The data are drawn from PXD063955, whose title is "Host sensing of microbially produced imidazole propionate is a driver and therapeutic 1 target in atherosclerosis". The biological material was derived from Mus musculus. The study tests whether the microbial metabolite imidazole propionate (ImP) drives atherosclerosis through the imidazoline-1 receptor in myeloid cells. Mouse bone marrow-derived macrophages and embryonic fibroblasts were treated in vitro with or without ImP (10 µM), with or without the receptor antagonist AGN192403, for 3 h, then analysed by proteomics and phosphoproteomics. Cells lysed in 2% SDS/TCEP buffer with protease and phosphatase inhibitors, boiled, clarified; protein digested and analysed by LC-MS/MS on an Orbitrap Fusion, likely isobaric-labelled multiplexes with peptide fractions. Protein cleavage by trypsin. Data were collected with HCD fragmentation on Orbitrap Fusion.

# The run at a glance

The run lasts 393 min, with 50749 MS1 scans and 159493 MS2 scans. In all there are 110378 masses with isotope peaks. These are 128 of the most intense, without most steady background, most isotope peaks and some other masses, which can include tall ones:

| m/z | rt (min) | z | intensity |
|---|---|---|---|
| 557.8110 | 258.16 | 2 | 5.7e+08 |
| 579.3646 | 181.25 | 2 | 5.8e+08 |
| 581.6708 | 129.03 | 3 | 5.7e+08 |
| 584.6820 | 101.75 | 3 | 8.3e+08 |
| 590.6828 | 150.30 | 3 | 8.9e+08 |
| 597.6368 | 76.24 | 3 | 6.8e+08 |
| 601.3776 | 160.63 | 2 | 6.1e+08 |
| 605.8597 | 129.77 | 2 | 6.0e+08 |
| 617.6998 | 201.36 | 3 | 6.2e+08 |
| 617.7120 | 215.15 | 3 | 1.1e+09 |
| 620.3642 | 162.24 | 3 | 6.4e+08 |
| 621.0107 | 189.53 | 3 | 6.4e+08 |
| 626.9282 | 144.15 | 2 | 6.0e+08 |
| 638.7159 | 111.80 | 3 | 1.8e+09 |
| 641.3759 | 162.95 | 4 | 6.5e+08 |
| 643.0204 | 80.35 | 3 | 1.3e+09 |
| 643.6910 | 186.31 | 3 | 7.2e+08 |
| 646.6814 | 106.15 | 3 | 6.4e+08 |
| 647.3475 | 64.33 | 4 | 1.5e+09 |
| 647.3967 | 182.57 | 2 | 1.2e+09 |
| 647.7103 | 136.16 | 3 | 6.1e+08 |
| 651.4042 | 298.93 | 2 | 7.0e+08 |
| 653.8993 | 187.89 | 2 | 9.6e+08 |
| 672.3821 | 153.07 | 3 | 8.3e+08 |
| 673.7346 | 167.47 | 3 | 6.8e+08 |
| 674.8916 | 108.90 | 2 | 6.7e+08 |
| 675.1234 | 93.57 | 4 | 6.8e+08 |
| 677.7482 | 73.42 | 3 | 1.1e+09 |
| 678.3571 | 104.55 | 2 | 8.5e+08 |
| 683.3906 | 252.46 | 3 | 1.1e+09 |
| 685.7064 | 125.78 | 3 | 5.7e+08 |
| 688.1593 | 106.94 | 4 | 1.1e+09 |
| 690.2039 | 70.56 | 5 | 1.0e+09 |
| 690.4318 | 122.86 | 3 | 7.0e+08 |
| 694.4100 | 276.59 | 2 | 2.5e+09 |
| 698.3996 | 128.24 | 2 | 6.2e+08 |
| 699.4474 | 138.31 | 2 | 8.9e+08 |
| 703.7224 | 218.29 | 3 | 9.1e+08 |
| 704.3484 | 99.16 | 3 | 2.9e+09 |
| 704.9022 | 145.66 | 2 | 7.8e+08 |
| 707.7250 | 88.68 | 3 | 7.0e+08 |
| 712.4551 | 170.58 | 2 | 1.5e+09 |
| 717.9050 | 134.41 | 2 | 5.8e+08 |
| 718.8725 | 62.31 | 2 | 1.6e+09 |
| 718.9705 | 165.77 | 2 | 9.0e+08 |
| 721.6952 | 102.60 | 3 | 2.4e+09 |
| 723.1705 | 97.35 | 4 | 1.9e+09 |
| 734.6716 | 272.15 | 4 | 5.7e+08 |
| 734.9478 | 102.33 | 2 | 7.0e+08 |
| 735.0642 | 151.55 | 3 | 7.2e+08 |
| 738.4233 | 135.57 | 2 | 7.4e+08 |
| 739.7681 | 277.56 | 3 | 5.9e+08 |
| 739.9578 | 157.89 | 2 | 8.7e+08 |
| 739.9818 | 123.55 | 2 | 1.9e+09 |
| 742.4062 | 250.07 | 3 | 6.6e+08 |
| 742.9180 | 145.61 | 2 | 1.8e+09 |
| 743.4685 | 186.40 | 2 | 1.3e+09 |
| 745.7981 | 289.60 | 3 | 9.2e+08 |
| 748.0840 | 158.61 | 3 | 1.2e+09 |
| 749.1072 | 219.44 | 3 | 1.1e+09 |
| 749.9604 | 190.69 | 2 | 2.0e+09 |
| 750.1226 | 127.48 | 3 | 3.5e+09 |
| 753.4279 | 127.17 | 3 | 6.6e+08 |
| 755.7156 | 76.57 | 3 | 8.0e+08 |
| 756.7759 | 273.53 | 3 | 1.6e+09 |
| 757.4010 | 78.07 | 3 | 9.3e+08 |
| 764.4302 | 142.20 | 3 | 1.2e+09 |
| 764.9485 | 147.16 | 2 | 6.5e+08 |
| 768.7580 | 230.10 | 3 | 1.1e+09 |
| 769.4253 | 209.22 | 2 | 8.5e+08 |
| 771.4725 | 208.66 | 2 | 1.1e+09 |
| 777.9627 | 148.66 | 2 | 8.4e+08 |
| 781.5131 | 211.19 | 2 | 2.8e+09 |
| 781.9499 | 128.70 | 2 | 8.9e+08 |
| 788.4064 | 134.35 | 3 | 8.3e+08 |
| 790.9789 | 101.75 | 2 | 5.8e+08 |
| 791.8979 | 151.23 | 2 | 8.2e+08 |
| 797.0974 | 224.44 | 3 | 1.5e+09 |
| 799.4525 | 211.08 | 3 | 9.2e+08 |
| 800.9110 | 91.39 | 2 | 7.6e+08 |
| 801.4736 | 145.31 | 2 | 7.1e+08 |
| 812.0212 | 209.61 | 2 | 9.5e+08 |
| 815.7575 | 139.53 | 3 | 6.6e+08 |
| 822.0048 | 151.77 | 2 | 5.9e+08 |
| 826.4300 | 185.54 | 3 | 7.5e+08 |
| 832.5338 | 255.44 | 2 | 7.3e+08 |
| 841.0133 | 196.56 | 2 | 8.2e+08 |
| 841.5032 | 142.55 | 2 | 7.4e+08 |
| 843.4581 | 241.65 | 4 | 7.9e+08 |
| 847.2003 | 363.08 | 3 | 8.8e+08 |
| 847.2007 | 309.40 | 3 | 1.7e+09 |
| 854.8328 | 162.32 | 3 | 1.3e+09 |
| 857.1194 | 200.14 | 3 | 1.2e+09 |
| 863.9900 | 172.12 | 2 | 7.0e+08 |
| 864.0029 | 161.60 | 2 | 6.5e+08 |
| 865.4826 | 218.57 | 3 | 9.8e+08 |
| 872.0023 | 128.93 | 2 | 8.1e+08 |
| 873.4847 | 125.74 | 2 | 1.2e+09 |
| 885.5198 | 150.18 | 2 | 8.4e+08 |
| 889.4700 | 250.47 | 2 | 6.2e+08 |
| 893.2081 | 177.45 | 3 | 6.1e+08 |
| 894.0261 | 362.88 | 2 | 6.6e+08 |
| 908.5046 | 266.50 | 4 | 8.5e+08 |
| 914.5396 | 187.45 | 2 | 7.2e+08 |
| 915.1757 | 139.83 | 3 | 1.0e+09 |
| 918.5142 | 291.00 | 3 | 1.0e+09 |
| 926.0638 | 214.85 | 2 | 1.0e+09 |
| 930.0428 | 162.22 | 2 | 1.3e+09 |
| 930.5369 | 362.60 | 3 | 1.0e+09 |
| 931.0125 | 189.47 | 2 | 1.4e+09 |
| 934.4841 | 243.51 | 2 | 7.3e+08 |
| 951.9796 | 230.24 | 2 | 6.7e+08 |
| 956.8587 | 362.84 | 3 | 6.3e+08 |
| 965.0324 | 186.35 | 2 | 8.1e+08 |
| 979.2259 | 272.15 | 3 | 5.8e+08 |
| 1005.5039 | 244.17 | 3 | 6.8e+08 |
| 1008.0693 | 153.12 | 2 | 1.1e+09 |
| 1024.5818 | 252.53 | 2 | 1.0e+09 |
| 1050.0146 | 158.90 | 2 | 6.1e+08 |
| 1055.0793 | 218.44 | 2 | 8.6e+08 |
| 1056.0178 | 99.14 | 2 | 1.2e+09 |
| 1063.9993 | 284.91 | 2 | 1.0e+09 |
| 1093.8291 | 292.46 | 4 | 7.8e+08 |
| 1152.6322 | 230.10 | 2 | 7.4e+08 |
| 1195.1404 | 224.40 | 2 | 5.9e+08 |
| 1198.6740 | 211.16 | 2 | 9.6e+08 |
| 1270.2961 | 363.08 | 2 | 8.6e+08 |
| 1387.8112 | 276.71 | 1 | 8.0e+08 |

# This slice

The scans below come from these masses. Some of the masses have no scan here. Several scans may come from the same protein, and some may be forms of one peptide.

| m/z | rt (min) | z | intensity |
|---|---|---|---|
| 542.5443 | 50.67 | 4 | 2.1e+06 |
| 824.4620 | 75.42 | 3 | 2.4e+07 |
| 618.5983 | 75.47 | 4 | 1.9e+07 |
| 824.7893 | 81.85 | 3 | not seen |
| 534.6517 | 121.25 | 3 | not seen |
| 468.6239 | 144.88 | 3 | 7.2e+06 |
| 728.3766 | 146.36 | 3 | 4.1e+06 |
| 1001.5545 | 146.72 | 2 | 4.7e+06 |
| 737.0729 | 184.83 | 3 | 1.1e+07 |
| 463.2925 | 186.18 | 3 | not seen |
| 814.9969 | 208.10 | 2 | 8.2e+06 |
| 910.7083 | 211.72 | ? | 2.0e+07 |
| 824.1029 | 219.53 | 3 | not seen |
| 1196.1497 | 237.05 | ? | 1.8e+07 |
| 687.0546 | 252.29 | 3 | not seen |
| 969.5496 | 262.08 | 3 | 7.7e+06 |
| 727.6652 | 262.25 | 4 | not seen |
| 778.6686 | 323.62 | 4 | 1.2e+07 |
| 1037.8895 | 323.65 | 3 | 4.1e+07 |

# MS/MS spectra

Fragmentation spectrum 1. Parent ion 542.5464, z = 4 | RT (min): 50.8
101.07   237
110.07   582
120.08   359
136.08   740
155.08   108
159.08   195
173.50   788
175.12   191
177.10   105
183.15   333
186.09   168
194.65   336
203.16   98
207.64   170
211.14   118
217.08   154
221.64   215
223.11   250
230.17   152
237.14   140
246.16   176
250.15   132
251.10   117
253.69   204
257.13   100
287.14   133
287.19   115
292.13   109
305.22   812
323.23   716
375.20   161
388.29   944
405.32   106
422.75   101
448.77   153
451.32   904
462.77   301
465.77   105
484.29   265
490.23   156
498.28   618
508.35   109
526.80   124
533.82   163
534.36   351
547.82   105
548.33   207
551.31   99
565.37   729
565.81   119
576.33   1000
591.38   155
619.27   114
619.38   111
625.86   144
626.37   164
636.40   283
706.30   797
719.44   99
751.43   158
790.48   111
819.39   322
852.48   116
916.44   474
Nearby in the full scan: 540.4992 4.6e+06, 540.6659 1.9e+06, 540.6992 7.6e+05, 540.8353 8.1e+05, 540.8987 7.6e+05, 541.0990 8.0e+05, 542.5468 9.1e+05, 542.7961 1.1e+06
ID: K[TMTpro]TGQAAGFSYTDANK[TMTpro] - 0.95
Source protein: Cytochrome c, somatic (Cycs, P62897)
Assigned peaks: y1 (451.32), y2 (565.37), y3 (636.40), y4 (751.43), y5 (852.48), b2 (534.36), b3 (591.38), b4 (719.44), b5 (790.48), y2-NH3 (548.33), y3-NH3 (619.38), b3-H2O^2+ (287.19), b6-NH3^2+ (422.75), a1 (405.32), internal GQA (257.13), internal TGQ (287.14), internal GFS (292.13), immonium Q (101.07), immonium F (120.08), immonium Y (136.08), whole tag (305.22)
Further peaks fit a co-eluting peptide: [TMTpro]-HVSPAGAAVGVPLSEDEAR (4+), giving y1 (175.12), y2 (246.16), y3 (375.20), y4 (490.23), y5 (619.27), y6 (706.30), y7 (819.39), y8 (916.44)

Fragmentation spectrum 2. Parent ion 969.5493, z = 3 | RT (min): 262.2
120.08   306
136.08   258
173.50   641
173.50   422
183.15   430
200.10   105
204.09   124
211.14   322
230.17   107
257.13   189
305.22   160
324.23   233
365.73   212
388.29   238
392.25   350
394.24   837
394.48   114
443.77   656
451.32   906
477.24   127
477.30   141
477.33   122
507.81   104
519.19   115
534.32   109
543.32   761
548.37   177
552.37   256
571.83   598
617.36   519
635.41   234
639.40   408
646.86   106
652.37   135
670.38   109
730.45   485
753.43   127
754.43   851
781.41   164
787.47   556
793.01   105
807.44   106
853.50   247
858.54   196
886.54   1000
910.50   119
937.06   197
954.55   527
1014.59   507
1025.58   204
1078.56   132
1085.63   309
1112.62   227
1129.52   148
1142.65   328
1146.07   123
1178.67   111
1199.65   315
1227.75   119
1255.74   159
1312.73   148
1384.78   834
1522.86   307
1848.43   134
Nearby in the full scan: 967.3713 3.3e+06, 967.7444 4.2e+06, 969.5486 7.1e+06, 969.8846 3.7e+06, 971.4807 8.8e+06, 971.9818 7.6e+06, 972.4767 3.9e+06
ID: [TMTpro]-SPQLGVQAGLEPILSSATVDSTK[TMTpro] - 0.99
Source protein: Ankyrin repeat and LEM domain-containing protein 2 (Ankle2, Q6P1H6)
Assigned peaks: y1 (451.32), y2 (552.37), y3 (639.40), y4 (754.43), y5 (853.50), y6 (954.55), y7 (1025.58), y8 (1112.62), y9 (1199.65), y10 (1312.73), y12 (1522.86), b1 (392.25), b3 (617.36), b4 (730.45), b5 (787.47), b6 (886.54), b7 (1014.59), b8 (1085.63), b9 (1142.65), b10 (1255.74), b11 (1384.78), y12-NH3^2+ (753.43), a6 (858.54), a10 (1227.75), internal PI-CO (183.15), internal QA (200.10), internal PI (211.14), internal QAG (257.13), internal PIL (324.23), whole tag (305.22)

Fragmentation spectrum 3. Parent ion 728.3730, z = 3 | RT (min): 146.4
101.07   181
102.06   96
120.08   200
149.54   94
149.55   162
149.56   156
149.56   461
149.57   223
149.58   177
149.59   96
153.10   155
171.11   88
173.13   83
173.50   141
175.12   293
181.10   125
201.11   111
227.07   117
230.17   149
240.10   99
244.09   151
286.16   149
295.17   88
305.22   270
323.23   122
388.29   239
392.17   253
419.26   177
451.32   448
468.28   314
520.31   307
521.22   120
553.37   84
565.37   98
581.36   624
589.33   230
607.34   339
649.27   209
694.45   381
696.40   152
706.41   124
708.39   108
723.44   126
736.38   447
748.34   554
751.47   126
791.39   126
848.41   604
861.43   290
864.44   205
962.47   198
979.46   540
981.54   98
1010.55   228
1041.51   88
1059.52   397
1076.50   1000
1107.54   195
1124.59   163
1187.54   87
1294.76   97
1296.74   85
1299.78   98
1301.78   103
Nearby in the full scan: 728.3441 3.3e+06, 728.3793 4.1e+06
ID: [TMTpro]-YLIGSGDNPTIVQEGC[Carbamidomethyl]R - 0.99
Source protein: Ankyrin repeat and LEM domain-containing protein 2 (Ankle2, Q6P1H6)
Assigned peaks: y1 (175.12), y3 (392.17), y4 (521.22), y5 (649.27), y6 (748.34), y7 (861.43), y8 (962.47), y9 (1059.52), b1 (468.28), b2 (581.36), b3 (694.45), b4 (751.47), b7 (1010.55), b8 (1124.59), y9-H2O (1041.51), a2 (553.37), immonium Q (101.07), immonium E (102.06), whole tag (305.22)
Further peaks fit a co-eluting peptide: [TMTpro]-NTSEQDQPMGGWEMIR (3+), giving b2 (520.31), b3 (607.34), b4 (736.38), y6 (791.39), y7 (848.41), b5 (864.44), y8 (979.46), y9 (1076.50)

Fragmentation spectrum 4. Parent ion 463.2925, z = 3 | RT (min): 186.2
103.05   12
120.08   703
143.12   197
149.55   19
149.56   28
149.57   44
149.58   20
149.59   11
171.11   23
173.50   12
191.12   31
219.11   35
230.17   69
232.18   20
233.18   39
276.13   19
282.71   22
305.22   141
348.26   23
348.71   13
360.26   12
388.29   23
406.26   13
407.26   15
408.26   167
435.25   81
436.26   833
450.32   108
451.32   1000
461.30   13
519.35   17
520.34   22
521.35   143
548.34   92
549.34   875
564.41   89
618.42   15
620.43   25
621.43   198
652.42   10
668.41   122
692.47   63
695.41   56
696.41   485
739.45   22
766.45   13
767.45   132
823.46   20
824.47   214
ID: [TMTpro]-MIFAGIK[TMTpro] - 0.99
Source protein: Cytochrome c, somatic (Cycs, P62897) (or a close relative)
Assigned peaks: y1 (451.32), y2 (564.41), y2^2+ (282.71), y3 (621.43), y4 (692.47), b1 (436.26), b2 (549.34), b3 (696.41), b4 (767.45), b5 (824.47), a1 (408.26), a2 (521.35), a3 (668.41), a4 (739.45), internal GI-CO (143.12), internal GI (171.11), internal FA-CO (191.12), internal FA (219.11), internal FAG (276.13), immonium F (120.08), whole tag (305.22)

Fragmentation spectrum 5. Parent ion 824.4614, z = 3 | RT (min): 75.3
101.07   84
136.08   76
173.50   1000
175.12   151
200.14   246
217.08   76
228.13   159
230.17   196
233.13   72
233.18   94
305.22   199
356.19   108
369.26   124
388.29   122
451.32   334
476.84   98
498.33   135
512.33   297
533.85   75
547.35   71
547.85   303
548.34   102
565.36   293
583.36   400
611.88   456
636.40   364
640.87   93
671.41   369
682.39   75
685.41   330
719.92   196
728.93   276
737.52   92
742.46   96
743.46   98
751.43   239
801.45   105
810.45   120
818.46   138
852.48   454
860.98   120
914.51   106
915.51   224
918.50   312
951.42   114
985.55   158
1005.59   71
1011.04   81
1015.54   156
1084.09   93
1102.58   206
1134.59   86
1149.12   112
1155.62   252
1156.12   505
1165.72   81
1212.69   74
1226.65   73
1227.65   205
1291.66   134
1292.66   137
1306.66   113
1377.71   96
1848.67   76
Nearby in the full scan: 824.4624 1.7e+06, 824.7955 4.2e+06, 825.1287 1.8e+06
Relative to scan 1, this peptide measures about 304.21 Da heavier. Shared peaks include that scan's y1, y2, y3, y4 and y5.
ID: [TMTpro]-K[TMTpro]TGQAAGFSYTDANK[TMTpro] - 0.99
Source protein: Cytochrome c, somatic (Cycs, P62897)
Assigned peaks: y1 (451.32), y2 (565.36), y3 (636.40), y4 (751.43), y5 (852.48), y6 (1015.54), y7 (1102.58), y9 (1306.66), y10 (1377.71), b1 (737.52), b1^2+ (369.26), b4^2+ (512.33), b5^2+ (547.85), b6 (1165.72), b6^2+ (583.36), b7^2+ (611.88), b8^2+ (685.41), b9^2+ (728.93), b10^2+ (810.45), b11^2+ (860.98), b12^2+ (918.50), b14^2+ (1011.04), y2-NH3 (548.34), b9-H2O^2+ (719.92), b10-H2O^2+ (801.45), parent-H2O^3+ (818.46), internal TD (217.08), immonium Q (101.07), immonium Y (136.08), whole tag (305.22)

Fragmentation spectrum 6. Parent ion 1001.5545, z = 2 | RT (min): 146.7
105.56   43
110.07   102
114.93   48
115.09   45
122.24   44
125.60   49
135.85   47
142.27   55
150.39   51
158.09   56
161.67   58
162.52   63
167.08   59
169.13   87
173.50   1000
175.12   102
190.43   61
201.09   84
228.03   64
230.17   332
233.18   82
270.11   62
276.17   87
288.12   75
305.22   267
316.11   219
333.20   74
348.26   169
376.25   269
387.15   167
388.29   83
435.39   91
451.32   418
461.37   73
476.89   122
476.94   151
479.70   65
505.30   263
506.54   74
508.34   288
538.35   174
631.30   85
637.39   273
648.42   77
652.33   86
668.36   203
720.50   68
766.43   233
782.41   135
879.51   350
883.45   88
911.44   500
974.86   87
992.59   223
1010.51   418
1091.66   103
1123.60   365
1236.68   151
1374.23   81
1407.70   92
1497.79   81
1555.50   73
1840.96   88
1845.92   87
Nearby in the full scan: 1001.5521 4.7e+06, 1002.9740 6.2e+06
ID: [TMTpro]-AEYNEVLLEEGK[TMTpro] - 0.99
Source protein: Receptor-interacting serine/threonine-protein kinase 1 (Ripk1, Q60855)
Assigned peaks: y1 (451.32), y2 (508.34), y3 (637.39), y4 (766.43), y5 (879.51), y6 (992.59), y7 (1091.66), b1 (376.25), b2 (505.30), b3 (668.36), b4 (782.41), b5 (911.44), b6 (1010.51), b7 (1123.60), b8 (1236.68), a1 (348.26), a5 (883.45), internal EEG (316.11), whole tag (305.22)

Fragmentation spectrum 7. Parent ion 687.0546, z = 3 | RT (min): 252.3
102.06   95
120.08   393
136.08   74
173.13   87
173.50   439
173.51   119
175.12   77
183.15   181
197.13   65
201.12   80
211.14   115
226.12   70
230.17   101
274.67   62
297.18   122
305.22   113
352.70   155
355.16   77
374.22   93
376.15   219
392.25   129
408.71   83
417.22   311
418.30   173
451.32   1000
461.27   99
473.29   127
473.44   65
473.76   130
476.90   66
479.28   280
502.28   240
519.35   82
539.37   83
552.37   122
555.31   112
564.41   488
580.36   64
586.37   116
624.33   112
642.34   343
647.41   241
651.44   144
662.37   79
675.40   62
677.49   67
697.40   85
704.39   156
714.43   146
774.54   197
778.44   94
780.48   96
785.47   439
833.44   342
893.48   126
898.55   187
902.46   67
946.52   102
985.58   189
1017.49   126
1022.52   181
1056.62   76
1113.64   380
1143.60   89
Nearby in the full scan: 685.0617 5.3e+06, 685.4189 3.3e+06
ID: [TMTpro]-SSPQELGASLAQLVAQR - 0.99
Source protein: 6-phosphogluconolactonase (Pgls, Q9CQ60)
Assigned peaks: y1 (175.12), y3 (374.22), y4 (473.29), y5 (586.37), y6 (714.43), y7 (785.47), y8 (898.55), y9 (985.58), y10 (1056.62), y11 (1113.64), b1 (392.25), b2 (479.28), b4 (704.39), b5 (833.44), b6 (946.52), y6-NH3 (697.40), b2-H2O (461.27), b9-H2O (1143.60), internal PQE (355.16), immonium E (102.06), whole tag (305.22)

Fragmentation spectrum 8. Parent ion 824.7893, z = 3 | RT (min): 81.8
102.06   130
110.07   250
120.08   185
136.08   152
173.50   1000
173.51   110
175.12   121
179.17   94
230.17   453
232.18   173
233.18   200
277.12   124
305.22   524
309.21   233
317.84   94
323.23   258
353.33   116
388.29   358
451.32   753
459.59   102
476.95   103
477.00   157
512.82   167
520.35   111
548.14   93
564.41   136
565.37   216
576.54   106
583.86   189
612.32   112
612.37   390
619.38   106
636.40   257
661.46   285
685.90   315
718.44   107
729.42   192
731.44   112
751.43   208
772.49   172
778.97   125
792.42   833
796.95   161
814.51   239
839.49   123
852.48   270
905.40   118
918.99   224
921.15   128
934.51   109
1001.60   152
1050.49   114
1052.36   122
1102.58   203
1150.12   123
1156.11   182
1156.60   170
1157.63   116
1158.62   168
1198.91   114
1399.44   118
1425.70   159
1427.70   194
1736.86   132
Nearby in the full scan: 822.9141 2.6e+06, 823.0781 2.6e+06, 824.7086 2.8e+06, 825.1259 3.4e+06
Relative to scan 5, the neutral mass is about 0.98 Da heavier. The peaks in common include that scan's y1, y2, y3, y4, y5 and y7. Moved by the same mass, divided by the ion's charge: that scan's b4^2+ to 512.82, b6^2+ to 583.86, b7^2+ to 612.37, b8^2+ to 685.90, b9^2+ to 729.42.
ID: [TMTpro]-K[TMTpro]TGQ[Deamidated]AAGFSYTDANK[TMTpro] - 0.95
Source protein: Cytochrome c, somatic (Cycs, P62897)
Assigned peaks: y1 (451.32), y2 (565.37), y3 (636.40), y4 (751.43), y5 (852.48), y7 (1102.58), b4^2+ (512.82), b6^2+ (583.86), b7^2+ (612.37), b8^2+ (685.90), b9^2+ (729.42), b12^2+ (918.99), y3-NH3 (619.38), immonium F (120.08), immonium Y (136.08), whole tag (305.22)

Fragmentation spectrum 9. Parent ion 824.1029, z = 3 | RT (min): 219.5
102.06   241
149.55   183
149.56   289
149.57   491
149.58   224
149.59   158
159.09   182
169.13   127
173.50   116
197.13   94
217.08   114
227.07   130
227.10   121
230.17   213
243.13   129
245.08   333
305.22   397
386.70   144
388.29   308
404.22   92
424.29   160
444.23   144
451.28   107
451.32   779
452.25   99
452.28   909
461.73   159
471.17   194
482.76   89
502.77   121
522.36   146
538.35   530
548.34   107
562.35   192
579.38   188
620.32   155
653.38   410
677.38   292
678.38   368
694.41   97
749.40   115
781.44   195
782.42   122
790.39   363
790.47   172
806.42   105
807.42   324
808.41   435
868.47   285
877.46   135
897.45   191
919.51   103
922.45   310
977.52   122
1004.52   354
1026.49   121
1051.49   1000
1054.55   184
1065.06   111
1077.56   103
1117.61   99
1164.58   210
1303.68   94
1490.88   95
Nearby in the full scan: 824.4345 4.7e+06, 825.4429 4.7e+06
ID: [TMTpro]-AEDTSPVIGELWSSDQK[TMTpro] - 0.99
Source protein: Ankyrin repeat and LEM domain-containing protein 2 (Ankle2, Q6P1H6)
Assigned peaks: y1 (451.32), y2 (579.38), y3 (694.41), y4 (781.44), y5 (868.47), y6 (1054.55), b3 (620.32), b5 (808.41), b7 (1004.52), b8 (1117.61), b10 (1303.68), y2-NH3 (562.35), y3-NH3 (677.38), b5-H2O (790.39), immonium E (102.06), immonium W (159.09), whole tag (305.22)
Further peaks fit a co-eluting peptide: [TMTpro]-FPEEDEILEK[TMTpro]DEALEDEDSK[TMTpro] (4+), giving y2 (538.35), y3 (653.38), b3 (678.38), y4 (782.42), b4 (807.42), y5 (897.45), b5 (922.45), y6 (1026.49), b6 (1051.49), b7 (1164.58)

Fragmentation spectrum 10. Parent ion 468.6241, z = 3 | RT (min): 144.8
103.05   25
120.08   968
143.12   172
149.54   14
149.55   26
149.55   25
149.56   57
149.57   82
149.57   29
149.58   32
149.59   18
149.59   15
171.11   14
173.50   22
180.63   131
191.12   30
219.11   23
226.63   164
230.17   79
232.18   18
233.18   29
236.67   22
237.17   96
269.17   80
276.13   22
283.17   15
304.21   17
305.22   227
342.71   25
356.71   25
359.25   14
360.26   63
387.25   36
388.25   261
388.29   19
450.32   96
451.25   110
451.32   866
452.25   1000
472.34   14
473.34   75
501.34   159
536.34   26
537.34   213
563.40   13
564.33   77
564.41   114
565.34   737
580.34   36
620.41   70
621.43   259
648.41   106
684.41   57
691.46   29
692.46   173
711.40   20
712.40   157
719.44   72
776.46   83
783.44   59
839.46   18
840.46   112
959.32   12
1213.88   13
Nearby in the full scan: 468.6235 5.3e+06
Against scan 4, the neutral mass is about 15.99 Da heavier. Shared peaks include that scan's y1, y2, y3 and y4. Shifted by that mass: that scan's b1 to 452.25, b2 to 565.34, b3 to 712.40, b4 to 783.44, b5 to 840.46.
ID: [TMTpro]-M[Oxidation]IFAGIK[TMTpro] - 0.99
Source protein: Cytochrome c, somatic (Cycs, P62897) (or a close relative)
Assigned peaks: y1 (451.32), y2 (564.41), y3 (621.43), y4 (692.46), b1 (452.25), b2 (565.34), b3 (712.40), b4 (783.44), b5 (840.46), b2-CH4SO (501.34), b3-CH4SO (648.41), b4-CH4SO (719.44), b5-CH4SO (776.46), a2 (537.34), a3 (684.41), internal GI-CO (143.12), internal GI (171.11), internal FA-CO (191.12), internal FA (219.11), internal FAG (276.13), immonium F (120.08), whole tag (305.22)

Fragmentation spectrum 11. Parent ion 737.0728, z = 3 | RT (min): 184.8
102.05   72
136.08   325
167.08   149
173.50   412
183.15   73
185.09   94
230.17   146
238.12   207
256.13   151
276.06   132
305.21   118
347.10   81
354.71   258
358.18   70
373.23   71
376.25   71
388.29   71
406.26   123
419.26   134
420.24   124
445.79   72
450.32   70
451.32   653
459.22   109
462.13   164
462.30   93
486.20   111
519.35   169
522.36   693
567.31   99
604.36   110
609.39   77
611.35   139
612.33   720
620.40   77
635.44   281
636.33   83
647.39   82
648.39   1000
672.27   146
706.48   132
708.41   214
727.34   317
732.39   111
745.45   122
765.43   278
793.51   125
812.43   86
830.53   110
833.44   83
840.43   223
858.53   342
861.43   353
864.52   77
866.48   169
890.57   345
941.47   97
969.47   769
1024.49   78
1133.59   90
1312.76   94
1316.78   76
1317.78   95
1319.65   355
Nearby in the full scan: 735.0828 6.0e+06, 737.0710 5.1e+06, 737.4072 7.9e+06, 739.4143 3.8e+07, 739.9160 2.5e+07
ID: [TMTpro]-TLEPIC[Carbamidomethyl]DADPSALAK[TMTpro] - 0.99
Source protein: RNA-binding protein 26 (Rbm26, Q6NZN0)
Assigned peaks: y1 (451.32), y2 (522.36), y3 (635.44), y4 (706.48), y5 (793.51), y6 (890.57), y6^2+ (445.79), b1 (406.26), b2 (519.35), b3 (648.39), b4 (745.45), b5 (858.53), b7 (1133.59), b9 (1319.65), a3 (620.40), a5 (830.53), internal PSA-H2O (238.12), internal PSA (256.13), internal C[Carbamidomethyl]DA (347.10), internal C[Carbamidomethyl]DAD (462.13), internal PIC[Carbamidomethyl]D (486.20), internal PIC[Carbamidomethyl]DAD (672.27), immonium E (102.05), whole tag (305.21)

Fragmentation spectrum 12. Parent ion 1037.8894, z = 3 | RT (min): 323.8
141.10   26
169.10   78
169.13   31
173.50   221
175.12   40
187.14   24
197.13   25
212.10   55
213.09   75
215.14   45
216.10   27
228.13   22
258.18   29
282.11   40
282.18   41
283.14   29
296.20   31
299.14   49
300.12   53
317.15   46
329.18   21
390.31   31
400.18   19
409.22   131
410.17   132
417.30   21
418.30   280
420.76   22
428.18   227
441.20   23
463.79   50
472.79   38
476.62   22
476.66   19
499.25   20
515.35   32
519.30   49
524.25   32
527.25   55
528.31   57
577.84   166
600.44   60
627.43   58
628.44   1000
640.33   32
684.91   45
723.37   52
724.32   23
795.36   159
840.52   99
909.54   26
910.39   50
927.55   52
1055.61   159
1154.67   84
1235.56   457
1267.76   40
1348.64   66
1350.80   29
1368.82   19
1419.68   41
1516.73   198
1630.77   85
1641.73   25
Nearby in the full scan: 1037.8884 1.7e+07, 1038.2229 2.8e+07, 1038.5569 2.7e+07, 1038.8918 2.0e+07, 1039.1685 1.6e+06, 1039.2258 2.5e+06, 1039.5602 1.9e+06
ID: [TMTpro]-LPIPDSQVLTINPALPVEDAAEDYAR - 0.99
Source protein: 6-phosphogluconolactonase (Pgls, Q9CQ60)
Assigned peaks: y1 (175.12), y3 (409.22), y4 (524.25), y6 (724.32), y7 (795.36), y8 (910.39), y11 (1235.56), y12 (1348.64), y13 (1419.68), y14 (1516.73), y15 (1630.77), b1 (418.30), b2 (515.35), b3 (628.44), b5 (840.52), b6 (927.55), b7 (1055.61), b8 (1154.67), b9 (1267.76), b10 (1368.82), b6-H2O (909.54), b10-H2O (1350.80), a1 (390.31), a3 (600.44), internal PA-CO (141.10), internal PA (169.10), internal PV-CO (169.13), internal LT-CO (187.14), internal PV (197.13), internal NP (212.10), internal PD (213.09), internal LT (215.14), internal SQ (216.10), internal QV (228.13), internal PDS-H2O (282.11), internal PAL (282.18), internal NPA (283.14), internal PDS (300.12), internal TIN (329.18), internal PDSQ (428.18), internal PVED (441.20), internal PDSQV (527.25), internal PDSQVL (640.33)

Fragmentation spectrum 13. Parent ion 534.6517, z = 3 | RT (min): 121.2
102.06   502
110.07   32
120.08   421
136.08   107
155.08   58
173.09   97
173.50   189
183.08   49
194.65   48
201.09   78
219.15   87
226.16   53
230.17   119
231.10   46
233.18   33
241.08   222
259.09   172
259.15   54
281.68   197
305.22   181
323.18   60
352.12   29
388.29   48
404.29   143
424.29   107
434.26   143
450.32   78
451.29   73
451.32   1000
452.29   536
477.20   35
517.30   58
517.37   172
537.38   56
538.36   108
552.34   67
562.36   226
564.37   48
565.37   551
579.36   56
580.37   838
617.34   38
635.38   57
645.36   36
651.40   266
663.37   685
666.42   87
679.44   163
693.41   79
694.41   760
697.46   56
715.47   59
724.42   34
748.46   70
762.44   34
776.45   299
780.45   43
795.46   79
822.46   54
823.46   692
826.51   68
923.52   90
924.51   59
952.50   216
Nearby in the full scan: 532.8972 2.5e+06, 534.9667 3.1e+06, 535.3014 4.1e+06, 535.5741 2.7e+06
ID: [TMTpro]-ETQIFVEK[TMTpro] - 0.99
Source protein: RNA-binding protein 26 (Rbm26, Q6NZN0)
Assigned peaks: y1 (451.32), y1^2+ (226.16), y2 (580.37), y3 (679.44), y4 (826.51), b1 (434.26), b3 (663.37), b4 (776.45), b5 (923.52), y2-H2O (562.36), y2-H2O^2+ (281.68), b2-H2O (517.30), b3-H2O (645.36), a3 (635.38), a4 (748.46), immonium E (102.06), immonium F (120.08), whole tag (305.22)

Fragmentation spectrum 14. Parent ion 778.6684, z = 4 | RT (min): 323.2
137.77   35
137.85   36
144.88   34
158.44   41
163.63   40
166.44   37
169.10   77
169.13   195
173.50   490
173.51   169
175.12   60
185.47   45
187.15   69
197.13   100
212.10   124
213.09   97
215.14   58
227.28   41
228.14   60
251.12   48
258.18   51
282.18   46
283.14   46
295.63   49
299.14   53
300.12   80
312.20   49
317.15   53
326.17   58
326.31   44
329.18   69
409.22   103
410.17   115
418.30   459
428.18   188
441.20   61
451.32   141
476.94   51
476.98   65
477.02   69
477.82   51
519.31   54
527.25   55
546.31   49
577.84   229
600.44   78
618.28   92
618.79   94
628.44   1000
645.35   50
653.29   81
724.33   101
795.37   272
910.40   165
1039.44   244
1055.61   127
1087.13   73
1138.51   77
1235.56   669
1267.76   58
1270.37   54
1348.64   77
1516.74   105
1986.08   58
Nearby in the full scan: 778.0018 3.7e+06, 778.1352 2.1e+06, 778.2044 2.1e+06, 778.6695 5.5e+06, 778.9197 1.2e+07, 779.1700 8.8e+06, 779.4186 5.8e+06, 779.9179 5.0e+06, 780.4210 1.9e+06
The same neutral mass as scan 12, at another charge. The peaks in common include scan 12's y1, y3, y6, y7, y8, y11, y12 and y14.
ID: [TMTpro]-LPIPDSQVLTINPALPVEDAAEDYAR - 0.99
Source protein: 6-phosphogluconolactonase (Pgls, Q9CQ60)
Assigned peaks: y1 (175.12), y3 (409.22), y5 (653.29), y6 (724.33), y7 (795.37), y8 (910.40), y9 (1039.44), y10 (1138.51), y11 (1235.56), y11^2+ (618.28), y12 (1348.64), y14 (1516.74), b1 (418.30), b3 (628.44), b7 (1055.61), b9 (1267.76), a3 (600.44), internal PA (169.10), internal PV-CO (169.13), internal LT-CO (187.15), internal PV (197.13), internal NP (212.10), internal PD (213.09), internal LT (215.14), internal QV (228.14), internal PAL (282.18), internal NPA (283.14), internal PDS (300.12), internal IPD (326.17), internal TIN (329.18), internal PDSQ (428.18), internal PVED (441.20), internal PDSQV (527.25), y11^2+ isotope (618.79)

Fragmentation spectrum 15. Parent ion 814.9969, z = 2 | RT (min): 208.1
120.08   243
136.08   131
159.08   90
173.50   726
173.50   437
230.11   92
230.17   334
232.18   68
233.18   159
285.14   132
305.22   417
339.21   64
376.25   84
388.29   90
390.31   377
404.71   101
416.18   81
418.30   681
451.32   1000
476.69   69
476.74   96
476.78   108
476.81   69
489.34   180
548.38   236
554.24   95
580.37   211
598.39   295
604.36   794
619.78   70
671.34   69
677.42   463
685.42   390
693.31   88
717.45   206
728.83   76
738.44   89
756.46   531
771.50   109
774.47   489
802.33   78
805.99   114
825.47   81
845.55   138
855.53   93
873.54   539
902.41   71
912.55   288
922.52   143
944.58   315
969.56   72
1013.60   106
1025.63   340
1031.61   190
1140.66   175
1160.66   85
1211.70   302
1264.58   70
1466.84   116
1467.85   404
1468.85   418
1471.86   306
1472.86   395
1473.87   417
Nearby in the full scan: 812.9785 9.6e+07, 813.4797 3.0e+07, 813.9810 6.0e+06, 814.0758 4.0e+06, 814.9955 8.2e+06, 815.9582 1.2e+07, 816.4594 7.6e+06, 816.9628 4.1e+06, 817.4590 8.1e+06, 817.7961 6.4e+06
ID: [TMTpro]-IADLGVASFK[TMTpro] - 0.99
Source protein: Receptor-interacting serine/threonine-protein kinase 1 (Ripk1, Q60855)
Assigned peaks: y1 (451.32), y2 (598.39), y3 (685.42), y4 (756.46), y5 (855.53), y6 (912.55), y7 (1025.63), y8 (1140.66), y9 (1211.70), b1 (418.30), b2 (489.34), b3 (604.36), b4 (717.45), b5 (774.47), b6 (873.54), b7 (944.58), b8 (1031.61), b8-H2O (1013.60), b9-H2O (1160.66), a1 (390.31), a6 (845.55), parent-H2O^2+ (805.99), internal AS (159.08), immonium F (120.08), whole tag (305.22)

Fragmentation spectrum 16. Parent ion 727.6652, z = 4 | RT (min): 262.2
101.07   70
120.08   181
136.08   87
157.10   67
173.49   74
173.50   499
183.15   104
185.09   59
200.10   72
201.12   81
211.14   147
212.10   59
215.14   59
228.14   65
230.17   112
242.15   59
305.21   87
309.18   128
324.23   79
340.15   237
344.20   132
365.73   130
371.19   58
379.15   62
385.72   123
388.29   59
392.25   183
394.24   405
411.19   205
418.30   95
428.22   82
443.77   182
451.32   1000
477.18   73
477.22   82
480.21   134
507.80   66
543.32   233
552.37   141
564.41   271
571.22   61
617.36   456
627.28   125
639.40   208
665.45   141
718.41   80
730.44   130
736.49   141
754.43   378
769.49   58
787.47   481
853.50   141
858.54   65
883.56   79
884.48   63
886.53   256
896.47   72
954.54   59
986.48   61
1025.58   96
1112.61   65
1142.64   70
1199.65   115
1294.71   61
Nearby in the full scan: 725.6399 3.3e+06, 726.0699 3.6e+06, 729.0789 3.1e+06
ID: [TMTpro]-SPQLGVQAGLEPILSSATVDSTK[TMTpro] at M+1 - 0.99
Source protein: Ankyrin repeat and LEM domain-containing protein 2 (Ankle2, Q6P1H6)
Assigned peaks: y1 (451.32), y2 (552.37), y3 (639.40), y4 (754.43), y5 (853.50), y6 (954.54), y7 (1025.58), y8 (1112.61), y9 (1199.65), b1 (392.25), b3 (617.36), b4 (730.44), b5 (787.47), b6 (886.53), y10-H2O (1294.71), a6 (858.54), internal GV (157.10), internal PI-CO (183.15), internal QA (200.10), internal LS (201.12), internal PI (211.14), internal VQ (228.14), internal QL (242.15), internal PIL (324.23), internal AGLE (371.19), immonium Q (101.07), whole tag (305.21)

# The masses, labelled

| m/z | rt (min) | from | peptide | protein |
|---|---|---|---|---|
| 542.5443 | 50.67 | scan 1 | K[TMTpro]TGQAAGFSYTDANK[TMTpro] | Cycs |
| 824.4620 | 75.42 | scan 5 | [TMTpro]-K[TMTpro]TGQAAGFSYTDANK[TMTpro] | Cycs |
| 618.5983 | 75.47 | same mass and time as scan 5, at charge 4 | [TMTpro]-K[TMTpro]TGQAAGFSYTDANK[TMTpro] | Cycs |
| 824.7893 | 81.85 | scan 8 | [TMTpro]-K[TMTpro]TGQ[Deamidated]AAGFSYTDANK[TMTpro] | Cycs |
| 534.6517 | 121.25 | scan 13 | [TMTpro]-ETQIFVEK[TMTpro] | Rbm26 |
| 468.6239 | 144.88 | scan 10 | [TMTpro]-M[Oxidation]IFAGIK[TMTpro] | Cycs (or a close relative) |
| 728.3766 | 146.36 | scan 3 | [TMTpro]-YLIGSGDNPTIVQEGC[Carbamidomethyl]R | Ankle2 |
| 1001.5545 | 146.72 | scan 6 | [TMTpro]-AEYNEVLLEEGK[TMTpro] | Ripk1 |
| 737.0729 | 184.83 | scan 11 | [TMTpro]-TLEPIC[Carbamidomethyl]DADPSALAK[TMTpro] | Rbm26 |
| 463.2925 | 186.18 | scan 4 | [TMTpro]-MIFAGIK[TMTpro] | Cycs (or a close relative) |
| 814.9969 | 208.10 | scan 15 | [TMTpro]-IADLGVASFK[TMTpro] | Ripk1 |
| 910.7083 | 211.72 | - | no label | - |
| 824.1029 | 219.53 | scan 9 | [TMTpro]-AEDTSPVIGELWSSDQK[TMTpro] | Ankle2 |
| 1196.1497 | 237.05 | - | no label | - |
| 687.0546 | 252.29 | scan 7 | [TMTpro]-SSPQELGASLAQLVAQR | Pgls |
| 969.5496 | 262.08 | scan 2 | [TMTpro]-SPQLGVQAGLEPILSSATVDSTK[TMTpro] | Ankle2 |
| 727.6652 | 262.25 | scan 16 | [TMTpro]-SPQLGVQAGLEPILSSATVDSTK[TMTpro] at M+1 | Ankle2 |
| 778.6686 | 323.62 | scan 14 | [TMTpro]-LPIPDSQVLTINPALPVEDAAEDYAR | Pgls |
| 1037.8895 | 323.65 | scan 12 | [TMTpro]-LPIPDSQVLTINPALPVEDAAEDYAR | Pgls |

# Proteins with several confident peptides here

- Scans 1, 4, 5, 8 and 10: 2 peptides of Cytochrome c, somatic (Cycs, P62897). These scans cover residues 40-54 and 81-87 of its 105 residues. 1 of the peptides could also come from a close relative.
- Scans 2, 3, 9 and 16: 3 peptides of Ankyrin repeat and LEM domain-containing protein 2 (Ankle2, Q6P1H6). These scans cover residues 343-359, 491-507 and 820-842 of its 964 residues.
- Scans 6 and 15: 2 peptides of Receptor-interacting serine/threonine-protein kinase 1 (Ripk1, Q60855). These scans cover residues 54-65 and 154-163 of its 656 residues.
- Scans 7, 12 and 14: 2 peptides of 6-phosphogluconolactonase (Pgls, Q9CQ60). These scans cover residues 13-29 and 103-128 of its 257 residues.
- Scans 11 and 13: 2 peptides of RNA-binding protein 26 (Rbm26, Q6NZN0). These scans cover residues 20-34 and 64-71 of its 1012 residues.